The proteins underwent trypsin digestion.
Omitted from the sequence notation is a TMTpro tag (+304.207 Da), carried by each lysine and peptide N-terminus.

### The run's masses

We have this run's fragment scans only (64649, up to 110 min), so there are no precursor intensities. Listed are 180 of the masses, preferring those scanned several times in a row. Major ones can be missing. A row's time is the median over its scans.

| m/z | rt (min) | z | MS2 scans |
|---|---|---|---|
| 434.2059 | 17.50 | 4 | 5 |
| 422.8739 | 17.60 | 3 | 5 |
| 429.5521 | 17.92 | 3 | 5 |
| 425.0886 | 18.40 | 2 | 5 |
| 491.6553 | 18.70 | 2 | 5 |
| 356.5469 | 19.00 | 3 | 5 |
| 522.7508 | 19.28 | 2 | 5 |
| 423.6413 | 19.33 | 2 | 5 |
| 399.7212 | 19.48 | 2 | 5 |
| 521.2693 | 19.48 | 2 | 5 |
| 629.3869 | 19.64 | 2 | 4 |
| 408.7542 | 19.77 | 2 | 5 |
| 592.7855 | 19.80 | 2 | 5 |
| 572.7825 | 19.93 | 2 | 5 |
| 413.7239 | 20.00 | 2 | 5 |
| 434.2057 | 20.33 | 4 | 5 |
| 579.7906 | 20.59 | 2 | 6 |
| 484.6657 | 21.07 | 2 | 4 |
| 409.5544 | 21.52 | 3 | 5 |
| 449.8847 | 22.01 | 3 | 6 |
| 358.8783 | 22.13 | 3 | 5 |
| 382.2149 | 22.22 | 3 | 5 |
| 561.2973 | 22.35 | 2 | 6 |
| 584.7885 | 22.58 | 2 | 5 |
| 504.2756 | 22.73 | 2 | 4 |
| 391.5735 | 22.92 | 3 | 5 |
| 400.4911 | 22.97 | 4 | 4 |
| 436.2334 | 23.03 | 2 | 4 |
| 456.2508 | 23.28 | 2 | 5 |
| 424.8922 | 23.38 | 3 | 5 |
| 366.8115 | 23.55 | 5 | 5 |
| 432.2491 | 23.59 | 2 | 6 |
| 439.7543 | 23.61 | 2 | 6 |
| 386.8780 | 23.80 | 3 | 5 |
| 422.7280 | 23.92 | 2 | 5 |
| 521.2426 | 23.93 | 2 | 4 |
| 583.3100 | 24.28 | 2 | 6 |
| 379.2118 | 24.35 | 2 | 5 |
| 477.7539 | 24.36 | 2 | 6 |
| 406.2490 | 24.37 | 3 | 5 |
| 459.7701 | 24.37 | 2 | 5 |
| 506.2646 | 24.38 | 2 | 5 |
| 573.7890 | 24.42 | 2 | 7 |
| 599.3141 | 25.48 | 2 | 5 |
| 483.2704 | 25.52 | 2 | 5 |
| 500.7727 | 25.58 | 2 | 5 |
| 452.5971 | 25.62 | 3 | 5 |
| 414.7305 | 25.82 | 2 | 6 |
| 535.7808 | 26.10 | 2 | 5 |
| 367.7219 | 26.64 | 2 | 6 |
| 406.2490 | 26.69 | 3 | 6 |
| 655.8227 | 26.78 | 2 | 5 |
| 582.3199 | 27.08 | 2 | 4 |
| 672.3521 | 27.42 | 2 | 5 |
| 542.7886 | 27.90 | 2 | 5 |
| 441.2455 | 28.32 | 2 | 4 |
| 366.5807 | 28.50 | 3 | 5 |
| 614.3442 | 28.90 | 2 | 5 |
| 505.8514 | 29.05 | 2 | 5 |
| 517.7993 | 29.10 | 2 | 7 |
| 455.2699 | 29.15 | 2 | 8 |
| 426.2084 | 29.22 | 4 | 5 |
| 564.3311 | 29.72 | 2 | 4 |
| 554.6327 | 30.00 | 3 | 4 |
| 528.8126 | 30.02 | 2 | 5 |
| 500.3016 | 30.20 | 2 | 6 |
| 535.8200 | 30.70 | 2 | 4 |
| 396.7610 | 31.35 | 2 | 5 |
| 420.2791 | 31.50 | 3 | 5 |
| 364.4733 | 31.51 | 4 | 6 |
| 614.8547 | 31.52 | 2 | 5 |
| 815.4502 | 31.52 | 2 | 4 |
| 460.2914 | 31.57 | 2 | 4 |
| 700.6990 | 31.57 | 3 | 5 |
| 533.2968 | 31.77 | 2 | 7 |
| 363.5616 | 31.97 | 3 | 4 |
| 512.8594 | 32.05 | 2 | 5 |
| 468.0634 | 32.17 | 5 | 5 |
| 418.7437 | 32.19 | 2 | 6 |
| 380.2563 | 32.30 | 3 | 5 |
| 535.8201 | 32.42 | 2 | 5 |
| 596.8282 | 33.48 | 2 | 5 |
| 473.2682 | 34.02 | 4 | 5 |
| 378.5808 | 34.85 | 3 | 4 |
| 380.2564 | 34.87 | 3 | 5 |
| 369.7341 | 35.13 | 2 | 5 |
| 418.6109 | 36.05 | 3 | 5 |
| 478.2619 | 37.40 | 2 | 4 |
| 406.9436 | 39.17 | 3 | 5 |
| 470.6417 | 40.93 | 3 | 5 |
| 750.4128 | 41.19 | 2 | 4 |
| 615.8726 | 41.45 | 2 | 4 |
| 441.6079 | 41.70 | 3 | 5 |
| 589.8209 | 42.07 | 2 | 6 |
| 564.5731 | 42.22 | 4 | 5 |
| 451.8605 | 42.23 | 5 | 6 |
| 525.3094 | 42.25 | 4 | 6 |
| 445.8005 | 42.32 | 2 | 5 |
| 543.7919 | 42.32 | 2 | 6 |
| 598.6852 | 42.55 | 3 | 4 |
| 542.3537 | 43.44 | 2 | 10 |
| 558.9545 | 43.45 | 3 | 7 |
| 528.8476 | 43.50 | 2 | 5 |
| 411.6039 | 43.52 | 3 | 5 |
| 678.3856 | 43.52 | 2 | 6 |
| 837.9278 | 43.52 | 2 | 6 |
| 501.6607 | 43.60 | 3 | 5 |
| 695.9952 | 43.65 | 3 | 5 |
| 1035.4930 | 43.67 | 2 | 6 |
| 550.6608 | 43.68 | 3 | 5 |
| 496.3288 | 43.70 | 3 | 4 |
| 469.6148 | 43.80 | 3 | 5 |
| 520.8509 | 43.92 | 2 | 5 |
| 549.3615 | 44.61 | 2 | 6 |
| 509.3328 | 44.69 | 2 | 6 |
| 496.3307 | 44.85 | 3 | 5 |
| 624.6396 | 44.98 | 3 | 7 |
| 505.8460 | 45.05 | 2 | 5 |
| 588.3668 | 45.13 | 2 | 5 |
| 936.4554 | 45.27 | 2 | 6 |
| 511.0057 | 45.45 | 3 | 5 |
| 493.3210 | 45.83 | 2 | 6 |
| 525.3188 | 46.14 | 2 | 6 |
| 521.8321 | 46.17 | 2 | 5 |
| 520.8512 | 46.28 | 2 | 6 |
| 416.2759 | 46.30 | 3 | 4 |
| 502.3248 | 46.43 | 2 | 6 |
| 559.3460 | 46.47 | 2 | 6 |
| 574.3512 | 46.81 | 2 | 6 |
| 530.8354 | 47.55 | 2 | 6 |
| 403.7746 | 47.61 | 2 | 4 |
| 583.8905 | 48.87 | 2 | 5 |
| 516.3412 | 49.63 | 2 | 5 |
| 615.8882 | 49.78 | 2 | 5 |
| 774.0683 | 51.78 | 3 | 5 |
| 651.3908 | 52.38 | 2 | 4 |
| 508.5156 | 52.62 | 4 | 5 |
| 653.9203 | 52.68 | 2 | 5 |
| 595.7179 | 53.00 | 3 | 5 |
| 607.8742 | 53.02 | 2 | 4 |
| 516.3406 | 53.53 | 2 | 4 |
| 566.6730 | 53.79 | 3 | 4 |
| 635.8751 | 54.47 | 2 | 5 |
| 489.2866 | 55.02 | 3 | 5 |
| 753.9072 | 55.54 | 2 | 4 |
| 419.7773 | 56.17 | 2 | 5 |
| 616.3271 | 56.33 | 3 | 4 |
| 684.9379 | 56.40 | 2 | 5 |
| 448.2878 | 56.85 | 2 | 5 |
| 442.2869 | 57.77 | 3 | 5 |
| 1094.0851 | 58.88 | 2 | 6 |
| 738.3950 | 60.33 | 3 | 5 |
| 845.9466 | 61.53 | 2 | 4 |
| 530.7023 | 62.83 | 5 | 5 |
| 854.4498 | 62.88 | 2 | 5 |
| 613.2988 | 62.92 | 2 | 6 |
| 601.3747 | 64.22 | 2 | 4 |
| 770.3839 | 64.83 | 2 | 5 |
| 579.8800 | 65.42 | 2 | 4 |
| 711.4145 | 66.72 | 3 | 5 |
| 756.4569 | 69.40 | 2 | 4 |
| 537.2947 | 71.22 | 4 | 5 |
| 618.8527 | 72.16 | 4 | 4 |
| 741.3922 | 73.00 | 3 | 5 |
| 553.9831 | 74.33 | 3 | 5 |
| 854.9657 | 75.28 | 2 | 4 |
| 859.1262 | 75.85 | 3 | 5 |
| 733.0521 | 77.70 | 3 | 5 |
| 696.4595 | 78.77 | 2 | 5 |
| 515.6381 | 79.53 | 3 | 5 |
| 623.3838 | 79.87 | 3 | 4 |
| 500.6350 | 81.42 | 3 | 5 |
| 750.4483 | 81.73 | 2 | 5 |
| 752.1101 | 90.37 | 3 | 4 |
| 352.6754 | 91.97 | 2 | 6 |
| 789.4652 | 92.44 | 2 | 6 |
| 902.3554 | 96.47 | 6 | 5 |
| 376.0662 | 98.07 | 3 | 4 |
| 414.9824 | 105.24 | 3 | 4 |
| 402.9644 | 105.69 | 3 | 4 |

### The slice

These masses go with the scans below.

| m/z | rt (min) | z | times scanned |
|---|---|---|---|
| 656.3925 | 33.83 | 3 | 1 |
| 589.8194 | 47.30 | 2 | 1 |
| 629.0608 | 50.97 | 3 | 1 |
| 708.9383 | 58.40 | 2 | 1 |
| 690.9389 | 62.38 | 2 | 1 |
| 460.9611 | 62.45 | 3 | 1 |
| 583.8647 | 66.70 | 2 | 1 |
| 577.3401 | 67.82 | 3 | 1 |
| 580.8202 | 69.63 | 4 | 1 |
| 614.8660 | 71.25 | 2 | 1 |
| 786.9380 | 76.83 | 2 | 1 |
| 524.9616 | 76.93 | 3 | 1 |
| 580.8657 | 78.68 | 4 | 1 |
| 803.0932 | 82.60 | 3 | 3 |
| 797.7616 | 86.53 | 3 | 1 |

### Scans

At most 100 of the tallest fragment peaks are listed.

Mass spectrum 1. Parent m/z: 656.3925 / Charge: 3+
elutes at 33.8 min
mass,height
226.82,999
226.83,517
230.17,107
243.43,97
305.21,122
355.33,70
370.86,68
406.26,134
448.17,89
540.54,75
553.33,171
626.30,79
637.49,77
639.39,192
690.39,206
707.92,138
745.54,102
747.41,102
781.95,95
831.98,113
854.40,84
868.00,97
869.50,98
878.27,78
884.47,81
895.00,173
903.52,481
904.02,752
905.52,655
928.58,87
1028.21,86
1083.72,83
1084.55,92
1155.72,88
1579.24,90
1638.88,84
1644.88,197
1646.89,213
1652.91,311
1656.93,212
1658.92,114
Possible peptides:
1. TFHGHAEKK	0.90
Annotated peaks: tag ion = 305.21 | b1 = 406.26 | b2 = 553.33 | y6(2+) = 639.39 | b3 = 690.39 | y7(2+) = 707.92 | b4 = 747.41 | b5 = 884.47 | b7 = 1084.55

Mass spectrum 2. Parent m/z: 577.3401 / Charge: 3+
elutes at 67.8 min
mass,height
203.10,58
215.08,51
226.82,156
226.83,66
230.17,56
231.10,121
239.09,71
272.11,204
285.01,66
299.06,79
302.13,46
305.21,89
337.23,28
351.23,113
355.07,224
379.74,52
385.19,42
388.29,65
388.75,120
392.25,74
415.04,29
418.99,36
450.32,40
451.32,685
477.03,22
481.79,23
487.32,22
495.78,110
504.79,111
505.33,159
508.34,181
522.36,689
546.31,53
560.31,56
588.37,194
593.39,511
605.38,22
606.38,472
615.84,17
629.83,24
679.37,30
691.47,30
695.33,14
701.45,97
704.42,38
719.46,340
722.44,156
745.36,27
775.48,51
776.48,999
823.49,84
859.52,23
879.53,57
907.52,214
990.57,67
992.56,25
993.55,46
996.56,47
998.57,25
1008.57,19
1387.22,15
Possible peptides:
1. SLTLGMTEAAK	0.99
Annotated peaks: int TE-CO = 203.10 | int TE = 231.10 | int TEA = 302.13 | tag ion = 305.21 | b1 = 392.25 | y1 = 451.32 | b2-H2O = 487.32 | b2 = 505.33 | y2 = 522.36 | b3-H2O = 588.37 | y3 = 593.39 | b3 = 606.38 | a4 = 691.47 | b4-H2O = 701.45 | y4-H2O = 704.42 | b4 = 719.46 | y4 = 722.44 | b5 = 776.48 | y5 = 823.49 | a6 = 879.53 | b6 = 907.52 | b7-H2O = 990.57 | b7 = 1008.57

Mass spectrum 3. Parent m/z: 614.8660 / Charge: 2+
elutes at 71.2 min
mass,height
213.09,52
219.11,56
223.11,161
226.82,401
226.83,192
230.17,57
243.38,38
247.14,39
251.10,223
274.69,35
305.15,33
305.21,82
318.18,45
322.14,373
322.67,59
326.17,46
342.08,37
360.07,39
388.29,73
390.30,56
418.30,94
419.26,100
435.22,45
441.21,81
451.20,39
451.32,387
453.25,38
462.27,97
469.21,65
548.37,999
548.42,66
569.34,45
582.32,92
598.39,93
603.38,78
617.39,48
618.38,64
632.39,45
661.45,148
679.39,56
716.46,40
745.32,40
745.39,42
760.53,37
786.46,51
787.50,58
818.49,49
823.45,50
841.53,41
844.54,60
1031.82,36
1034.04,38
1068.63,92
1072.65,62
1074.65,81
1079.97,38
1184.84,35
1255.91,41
Possible peptides: unidentified

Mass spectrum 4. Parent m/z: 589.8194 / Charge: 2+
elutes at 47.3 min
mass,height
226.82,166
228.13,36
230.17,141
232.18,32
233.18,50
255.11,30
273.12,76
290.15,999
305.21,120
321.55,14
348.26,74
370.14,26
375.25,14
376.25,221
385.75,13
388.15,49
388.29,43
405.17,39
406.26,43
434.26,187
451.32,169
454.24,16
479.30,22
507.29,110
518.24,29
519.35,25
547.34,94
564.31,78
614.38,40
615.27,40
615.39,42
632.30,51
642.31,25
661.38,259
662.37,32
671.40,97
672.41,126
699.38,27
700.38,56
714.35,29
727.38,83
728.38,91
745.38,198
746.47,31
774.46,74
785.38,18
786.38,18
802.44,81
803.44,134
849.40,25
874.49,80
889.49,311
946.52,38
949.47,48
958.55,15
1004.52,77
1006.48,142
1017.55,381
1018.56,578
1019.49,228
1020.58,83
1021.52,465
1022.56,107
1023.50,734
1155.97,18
Possible peptides:
1. ELNIDDR	0.99
Annotated peaks: y2-NH3 = 273.12 | y2 = 290.15 | tag ion = 305.21 | y3-NH3 = 388.15 | y3 = 405.17 | a1 = 406.26 | b1 = 434.26 | a2 = 519.35 | b2 = 547.34 | y5-NH3 = 615.27 | y5 = 632.30 | b3 = 661.38 | y6-H2O = 727.38 | y6 = 745.38 | a4 = 746.47 | b4 = 774.46 | b5 = 889.49 | b6 = 1004.52

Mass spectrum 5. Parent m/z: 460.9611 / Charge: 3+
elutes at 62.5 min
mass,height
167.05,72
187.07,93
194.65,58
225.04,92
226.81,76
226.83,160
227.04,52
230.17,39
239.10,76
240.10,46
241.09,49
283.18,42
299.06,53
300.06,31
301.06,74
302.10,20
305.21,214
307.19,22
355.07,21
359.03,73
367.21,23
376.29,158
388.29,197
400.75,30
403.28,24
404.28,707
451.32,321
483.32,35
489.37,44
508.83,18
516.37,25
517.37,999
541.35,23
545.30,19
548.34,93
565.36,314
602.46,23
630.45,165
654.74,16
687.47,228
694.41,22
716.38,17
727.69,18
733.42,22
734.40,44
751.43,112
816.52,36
Possible peptides:
1. VLLGENK	0.99
Annotated peaks: int GE = 187.07 | y2(2+) = 283.18 | tag ion = 305.21 | y4-H2O(2+) = 367.21 | a1 = 376.29 | b1 = 404.28 | y1 = 451.32 | a2 = 489.37 | b2 = 517.37 | y2-NH3 = 548.34 | y2 = 565.36 | a3 = 602.46 | b3 = 630.45 | b4 = 687.47 | y3 = 694.41 | y4-H2O = 733.42 | y4-NH3 = 734.40 | y4 = 751.43 | b5 = 816.52

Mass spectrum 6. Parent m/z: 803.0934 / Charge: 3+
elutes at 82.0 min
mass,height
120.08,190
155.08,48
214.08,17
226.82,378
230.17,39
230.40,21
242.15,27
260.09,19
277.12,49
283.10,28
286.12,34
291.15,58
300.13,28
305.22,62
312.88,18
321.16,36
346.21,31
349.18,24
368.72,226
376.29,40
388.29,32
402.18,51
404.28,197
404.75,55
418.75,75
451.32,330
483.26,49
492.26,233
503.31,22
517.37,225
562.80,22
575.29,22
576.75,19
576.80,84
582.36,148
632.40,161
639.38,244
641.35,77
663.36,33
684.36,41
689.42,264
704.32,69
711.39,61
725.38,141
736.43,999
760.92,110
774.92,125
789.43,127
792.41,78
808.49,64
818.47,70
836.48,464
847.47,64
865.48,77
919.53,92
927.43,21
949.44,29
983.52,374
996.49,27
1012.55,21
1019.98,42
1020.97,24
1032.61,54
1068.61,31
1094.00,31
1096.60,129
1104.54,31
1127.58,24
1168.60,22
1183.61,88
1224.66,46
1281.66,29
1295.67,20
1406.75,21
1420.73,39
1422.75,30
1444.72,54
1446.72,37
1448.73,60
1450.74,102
Possible peptides:
1. VIN(deam)GFM(ox)IQGGGFEPGMK	0.99
Annotated peaks: immonium F = 120.08 | int PG = 155.08 | int IQ = 242.15 | int FE = 277.12 | int PGM = 286.12 | int QGGG = 300.13 | tag ion = 305.22 | y4(2+) = 368.72 | a1 = 376.29 | b1 = 404.28 | y1 = 451.32 | b2 = 517.37 | y2 = 582.36 | b3 = 632.40 | y3 = 639.38 | b4 = 689.42 | y4 = 736.43 | a5 = 808.49 | b5-H2O = 818.47 | b5 = 836.48 | y5-H2O = 847.47 | y5 = 865.48 | b6 = 983.52 | y6 = 1012.55 | b7-CH4SO = 1032.61 | a7 = 1068.61 | b7 = 1096.60 | y9 = 1183.61 | b8 = 1224.66 | y11-H2O = 1406.75

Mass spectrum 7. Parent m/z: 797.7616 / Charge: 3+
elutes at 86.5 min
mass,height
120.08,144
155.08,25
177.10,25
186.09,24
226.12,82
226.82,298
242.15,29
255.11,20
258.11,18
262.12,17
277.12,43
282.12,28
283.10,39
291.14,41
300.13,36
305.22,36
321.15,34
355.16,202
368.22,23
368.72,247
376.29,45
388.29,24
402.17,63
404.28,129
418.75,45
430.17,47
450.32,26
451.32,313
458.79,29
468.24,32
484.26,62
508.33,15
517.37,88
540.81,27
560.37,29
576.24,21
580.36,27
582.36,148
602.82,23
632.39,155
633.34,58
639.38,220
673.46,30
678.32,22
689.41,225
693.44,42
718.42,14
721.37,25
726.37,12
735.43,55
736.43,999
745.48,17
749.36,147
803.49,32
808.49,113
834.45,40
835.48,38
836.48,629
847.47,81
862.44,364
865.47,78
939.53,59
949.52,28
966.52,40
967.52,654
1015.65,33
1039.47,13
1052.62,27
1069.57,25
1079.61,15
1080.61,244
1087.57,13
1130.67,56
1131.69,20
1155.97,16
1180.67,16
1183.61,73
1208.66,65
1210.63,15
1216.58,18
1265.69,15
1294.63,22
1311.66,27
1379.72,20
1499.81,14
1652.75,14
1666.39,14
Against scan 6, the neutral mass is about 16.00 Da lighter. Shared peaks include that scan's b5, y1, y2, y3, y4, y4(2+), y5 and y9. Shifted by that mass: that scan's b6 to 967.52, b7 to 1080.61, b8 to 1208.66.
Possible peptides:
1. VIN(deam)GFMIQGGGFEPGMK	0.99
Annotated peaks: immonium F = 120.08 | int PG = 155.08 | int QG = 186.09 | int IQ = 242.15 | int GGF = 262.12 | int FE = 277.12 | int QGGG = 300.13 | tag ion = 305.22 | y4(2+) = 368.72 | a1 = 376.29 | b1 = 404.28 | y1 = 451.32 | b2 = 517.37 | y2 = 582.36 | b3 = 632.39 | y3 = 639.38 | b4 = 689.41 | y4-H2O = 718.42 | y4 = 736.43 | a5 = 808.49 | b5 = 836.48 | y5-H2O = 847.47 | y5 = 865.47 | a6 = 939.53 | b6-H2O = 949.52 | b6 = 967.52 | a7 = 1052.62 | y7 = 1069.57 | b7 = 1080.61 | a8 = 1180.67 | y9 = 1183.61 | b8 = 1208.66 | b9 = 1265.69 | y10-NH3 = 1294.63 | y10 = 1311.66 | b11 = 1379.72

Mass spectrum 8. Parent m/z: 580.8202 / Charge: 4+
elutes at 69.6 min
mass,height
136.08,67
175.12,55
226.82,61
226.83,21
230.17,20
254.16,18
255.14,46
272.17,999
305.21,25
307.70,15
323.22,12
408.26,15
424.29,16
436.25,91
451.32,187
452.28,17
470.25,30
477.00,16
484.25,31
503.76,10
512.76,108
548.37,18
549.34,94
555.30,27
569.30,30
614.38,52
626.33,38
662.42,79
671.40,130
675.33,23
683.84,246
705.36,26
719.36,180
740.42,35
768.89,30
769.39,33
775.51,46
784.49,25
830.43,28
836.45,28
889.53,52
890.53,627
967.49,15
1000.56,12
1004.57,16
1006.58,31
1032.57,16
Possible peptides:
1. FYQSHGINDAVLGYK	0.99
Annotated peaks: immonium Y = 136.08 | tag ion = 305.21 | y2(2+) = 307.70 | a1 = 424.29 | y1 = 451.32 | b1 = 452.28 | b5(2+) = 484.25 | b6-H2O(2+) = 503.76 | b6(2+) = 512.76 | b7(2+) = 569.30 | y2 = 614.38 | b8(2+) = 626.33 | y3 = 671.40 | b9-NH3(2+) = 675.33 | b9(2+) = 683.84 | b10(2+) = 719.36 | b11(2+) = 768.89 | b11(2+) iso1 = 769.39 | y4 = 784.49 | b4 = 830.43 | b5 = 967.49

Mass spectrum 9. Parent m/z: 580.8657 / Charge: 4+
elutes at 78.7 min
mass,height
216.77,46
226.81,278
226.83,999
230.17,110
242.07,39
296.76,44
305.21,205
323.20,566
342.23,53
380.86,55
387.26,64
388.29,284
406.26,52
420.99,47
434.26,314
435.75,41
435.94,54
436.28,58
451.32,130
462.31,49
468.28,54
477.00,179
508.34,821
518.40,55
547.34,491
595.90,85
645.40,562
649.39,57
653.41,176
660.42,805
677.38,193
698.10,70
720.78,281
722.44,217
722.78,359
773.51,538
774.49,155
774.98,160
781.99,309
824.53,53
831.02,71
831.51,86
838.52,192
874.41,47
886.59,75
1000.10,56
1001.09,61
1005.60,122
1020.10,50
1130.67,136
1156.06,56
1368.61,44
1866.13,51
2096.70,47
Possible peptides:
1. EILLLEDKIHGK	0.99
Annotated peaks: tag ion = 305.21 | y3(2+) = 323.20 | a1 = 406.26 | b1 = 434.26 | y6(3+) = 435.94 | y6(3+) iso1 = 436.28 | y1 = 451.32 | y2 = 508.34 | b2 = 547.34 | y5(2+) = 595.90 | y3 = 645.40 | y6(2+) = 653.41 | b3 = 660.42 | int EDK = 677.38 | b4 = 773.51 | b8(2+) = 781.99 | y9(2+) = 831.02 | y9(2+) iso1 = 831.51 | b9(2+) = 838.52 | b5 = 886.59 | b7 = 1130.67

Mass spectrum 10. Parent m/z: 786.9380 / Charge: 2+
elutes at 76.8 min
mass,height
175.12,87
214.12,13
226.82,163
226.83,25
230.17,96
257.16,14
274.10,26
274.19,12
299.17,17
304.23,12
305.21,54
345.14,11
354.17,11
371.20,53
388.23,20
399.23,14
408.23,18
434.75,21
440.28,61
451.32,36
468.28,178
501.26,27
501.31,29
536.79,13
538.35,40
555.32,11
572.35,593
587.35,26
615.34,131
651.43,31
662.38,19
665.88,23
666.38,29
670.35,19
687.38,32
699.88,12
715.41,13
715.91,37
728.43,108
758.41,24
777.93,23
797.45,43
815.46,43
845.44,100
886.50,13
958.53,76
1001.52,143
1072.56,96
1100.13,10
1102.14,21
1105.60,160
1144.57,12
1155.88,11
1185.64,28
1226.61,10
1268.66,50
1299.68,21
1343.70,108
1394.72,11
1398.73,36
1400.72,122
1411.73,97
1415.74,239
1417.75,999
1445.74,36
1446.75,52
Possible peptides:
1. YFISADALNVR	0.99
Annotated peaks: y1 = 175.12 | int NV = 214.12 | y2-NH3 = 257.16 | int SAD = 274.10 | y2 = 274.19 | int ALN = 299.17 | tag ion = 305.21 | int SADA = 345.14 | y3-NH3 = 371.20 | y3 = 388.23 | a1 = 440.28 | b1 = 468.28 | y4 = 501.31 | y5-NH3 = 555.32 | y5 = 572.35 | a2 = 587.35 | b2 = 615.34 | y6-NH3 = 670.35 | y6 = 687.38 | b3 = 728.43 | y7 = 758.41 | precursor-H2O(2+) = 777.93 | b4-H2O = 797.45 | b4 = 815.46 | y8 = 845.44 | b5 = 886.50 | y9 = 958.53 | b6 = 1001.52 | b7 = 1072.56 | y10 = 1105.60 | b8 = 1185.64 | b9 = 1299.68

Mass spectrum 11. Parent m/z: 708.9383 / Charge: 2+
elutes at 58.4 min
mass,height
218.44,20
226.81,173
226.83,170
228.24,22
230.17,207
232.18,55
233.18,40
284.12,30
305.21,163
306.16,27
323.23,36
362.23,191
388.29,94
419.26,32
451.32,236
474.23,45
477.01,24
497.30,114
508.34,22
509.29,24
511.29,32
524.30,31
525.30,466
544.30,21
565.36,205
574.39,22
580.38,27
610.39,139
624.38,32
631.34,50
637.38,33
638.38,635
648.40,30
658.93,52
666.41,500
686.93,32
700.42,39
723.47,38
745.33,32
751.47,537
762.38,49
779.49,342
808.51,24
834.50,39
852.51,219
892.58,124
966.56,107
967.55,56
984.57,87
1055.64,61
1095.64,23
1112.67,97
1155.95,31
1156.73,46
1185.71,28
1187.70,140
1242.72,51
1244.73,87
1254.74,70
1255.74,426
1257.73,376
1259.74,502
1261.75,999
Possible peptides:
1. GYIITNK	0.99
Annotated peaks: tag ion = 305.21 | b1 = 362.23 | y1 = 451.32 | a2 = 497.30 | b2 = 525.30 | y2 = 565.36 | a3 = 610.39 | b3 = 638.38 | y3-H2O = 648.40 | y3 = 666.41 | precursor-NH3(2+) = 700.42 | a4 = 723.47 | b4 = 751.47 | y4 = 779.49 | b5-H2O = 834.50 | b5 = 852.51 | y5 = 892.58 | b6 = 966.56 | y6 = 1055.64

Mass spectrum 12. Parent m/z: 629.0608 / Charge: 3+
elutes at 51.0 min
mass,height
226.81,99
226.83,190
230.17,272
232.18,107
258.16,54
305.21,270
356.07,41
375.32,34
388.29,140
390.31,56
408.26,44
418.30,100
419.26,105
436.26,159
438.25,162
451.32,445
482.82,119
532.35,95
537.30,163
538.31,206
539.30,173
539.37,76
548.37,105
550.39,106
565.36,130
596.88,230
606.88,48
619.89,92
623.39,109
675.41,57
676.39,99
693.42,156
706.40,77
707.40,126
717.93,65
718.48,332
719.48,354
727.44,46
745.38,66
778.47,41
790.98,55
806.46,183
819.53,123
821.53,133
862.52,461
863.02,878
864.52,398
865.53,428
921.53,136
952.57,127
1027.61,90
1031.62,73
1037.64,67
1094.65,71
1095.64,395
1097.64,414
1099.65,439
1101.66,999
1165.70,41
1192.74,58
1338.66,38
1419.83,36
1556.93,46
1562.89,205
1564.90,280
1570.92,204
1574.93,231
Possible peptides:
1. NLKLDQNK	0.99
Annotated peaks: tag ion = 305.21 | b1 = 419.26 | y1 = 451.32 | b3(2+) = 482.82 | b2 = 532.35 | b4(2+) = 539.37 | y2 = 565.36 | b5(2+) = 596.88 | precursor-NH3(3+) = 623.39 | y3-H2O = 675.41 | y3-NH3 = 676.39 | y3 = 693.42 | b7(2+) = 717.93 | y5 = 921.53 | b5 = 1192.74

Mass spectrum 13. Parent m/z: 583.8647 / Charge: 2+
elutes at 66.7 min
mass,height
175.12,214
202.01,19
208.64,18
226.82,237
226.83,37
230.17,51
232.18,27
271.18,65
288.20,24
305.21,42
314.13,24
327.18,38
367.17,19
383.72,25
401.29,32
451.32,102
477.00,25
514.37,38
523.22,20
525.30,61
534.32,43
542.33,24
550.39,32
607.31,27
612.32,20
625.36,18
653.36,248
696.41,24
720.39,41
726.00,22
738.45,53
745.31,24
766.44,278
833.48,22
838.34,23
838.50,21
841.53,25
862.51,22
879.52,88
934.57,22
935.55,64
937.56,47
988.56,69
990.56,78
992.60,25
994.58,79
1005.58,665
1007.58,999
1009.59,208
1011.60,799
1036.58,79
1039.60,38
Possible peptides:
1. GYQLILR	0.95
Annotated peaks: y1 = 175.12 | y2-NH3 = 271.18 | y2 = 288.20 | tag ion = 305.21 | y3 = 401.29 | y4 = 514.37 | b2 = 525.30 | a3 = 625.36 | b3 = 653.36 | a4 = 738.45 | b4 = 766.44 | b5 = 879.52

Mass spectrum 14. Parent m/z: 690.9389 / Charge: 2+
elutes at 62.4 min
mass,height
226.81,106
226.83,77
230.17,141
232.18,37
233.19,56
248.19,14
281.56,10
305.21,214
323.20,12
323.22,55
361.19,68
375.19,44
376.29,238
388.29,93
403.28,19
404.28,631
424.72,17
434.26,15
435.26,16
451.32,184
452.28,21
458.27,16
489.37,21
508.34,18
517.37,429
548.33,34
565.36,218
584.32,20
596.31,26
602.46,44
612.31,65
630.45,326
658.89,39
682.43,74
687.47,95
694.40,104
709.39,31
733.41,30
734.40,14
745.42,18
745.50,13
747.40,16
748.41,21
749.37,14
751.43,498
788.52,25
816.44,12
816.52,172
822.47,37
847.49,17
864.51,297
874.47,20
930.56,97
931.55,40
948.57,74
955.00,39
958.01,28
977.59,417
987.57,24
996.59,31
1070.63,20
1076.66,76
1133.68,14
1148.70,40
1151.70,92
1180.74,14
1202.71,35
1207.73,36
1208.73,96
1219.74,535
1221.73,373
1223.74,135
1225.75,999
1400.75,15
The same neutral mass as scan 5, in a different charge state and at about the same time. The peaks in common include scan 5's b2, b3, b4, b5, y1, y2, y3 and y4.
Possible peptides:
1. VLLGENK	0.99
Annotated peaks: tag ion = 305.21 | a1 = 376.29 | b1 = 404.28 | y1 = 451.32 | a2 = 489.37 | b2 = 517.37 | y2-NH3 = 548.33 | y2 = 565.36 | a3 = 602.46 | b3 = 630.45 | precursor-NH3(2+) = 682.43 | b4 = 687.47 | y3 = 694.40 | y4-H2O = 733.41 | y4-NH3 = 734.40 | y4 = 751.43 | a5 = 788.52 | b5 = 816.52 | y5-NH3 = 847.49 | y5 = 864.51 | b6 = 930.56 | y6 = 977.59

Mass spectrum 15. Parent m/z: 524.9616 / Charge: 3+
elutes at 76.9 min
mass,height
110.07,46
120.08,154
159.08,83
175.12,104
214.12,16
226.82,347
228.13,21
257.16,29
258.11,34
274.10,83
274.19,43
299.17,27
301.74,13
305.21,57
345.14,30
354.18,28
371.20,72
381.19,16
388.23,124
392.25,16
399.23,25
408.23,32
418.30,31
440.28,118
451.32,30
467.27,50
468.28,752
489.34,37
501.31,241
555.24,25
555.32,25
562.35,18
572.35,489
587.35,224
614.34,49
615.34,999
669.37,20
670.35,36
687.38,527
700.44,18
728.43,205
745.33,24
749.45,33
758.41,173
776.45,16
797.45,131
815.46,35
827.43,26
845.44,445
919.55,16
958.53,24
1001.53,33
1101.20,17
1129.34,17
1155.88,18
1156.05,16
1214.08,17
Same neutral mass as scan 10, in a different charge state and at about the same time. Shared peaks include scan 10's y2, y3, y4, y5, y6, y7, y8 and y9.
Possible peptides:
1. YFISADALNVR	0.99
Annotated peaks: immonium F = 120.08 | int SA = 159.08 | y1 = 175.12 | int NV = 214.12 | int LN = 228.13 | y2-NH3 = 257.16 | int ADA = 258.11 | int SAD = 274.10 | y2 = 274.19 | int ALN = 299.17 | tag ion = 305.21 | int SADA = 345.14 | y3-NH3 = 371.20 | y3 = 388.23 | a1 = 440.28 | b1 = 468.28 | y4 = 501.31 | y5-NH3 = 555.32 | y5 = 572.35 | a2 = 587.35 | b2 = 615.34 | y6-H2O = 669.37 | y6-NH3 = 670.35 | y6 = 687.38 | a3 = 700.44 | b3 = 728.43 | y7 = 758.41 | b4-H2O = 797.45 | b4 = 815.46 | y8-H2O = 827.43 | y8 = 845.44 | y9 = 958.53 | b6 = 1001.53

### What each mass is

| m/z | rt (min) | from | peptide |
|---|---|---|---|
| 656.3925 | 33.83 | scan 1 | TFHGHAEKK |
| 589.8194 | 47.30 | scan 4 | ELNIDDR |
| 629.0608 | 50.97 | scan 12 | NLKLDQNK |
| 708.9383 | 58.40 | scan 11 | GYIITNK |
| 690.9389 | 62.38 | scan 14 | VLLGENK |
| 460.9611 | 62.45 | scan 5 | VLLGENK |
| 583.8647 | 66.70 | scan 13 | GYQLILR |
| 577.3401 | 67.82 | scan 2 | SLTLGMTEAAK |
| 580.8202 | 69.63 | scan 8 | FYQSHGINDAVLGYK |
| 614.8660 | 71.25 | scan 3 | not assigned |
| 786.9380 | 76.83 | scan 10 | YFISADALNVR |
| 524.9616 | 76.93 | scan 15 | YFISADALNVR |
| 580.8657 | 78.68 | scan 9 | EILLLEDKIHGK |
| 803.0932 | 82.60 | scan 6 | VIN(deam)GFM(ox)IQGGGFEPGMK |
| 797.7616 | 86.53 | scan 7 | VIN(deam)GFMIQGGGFEPGMK |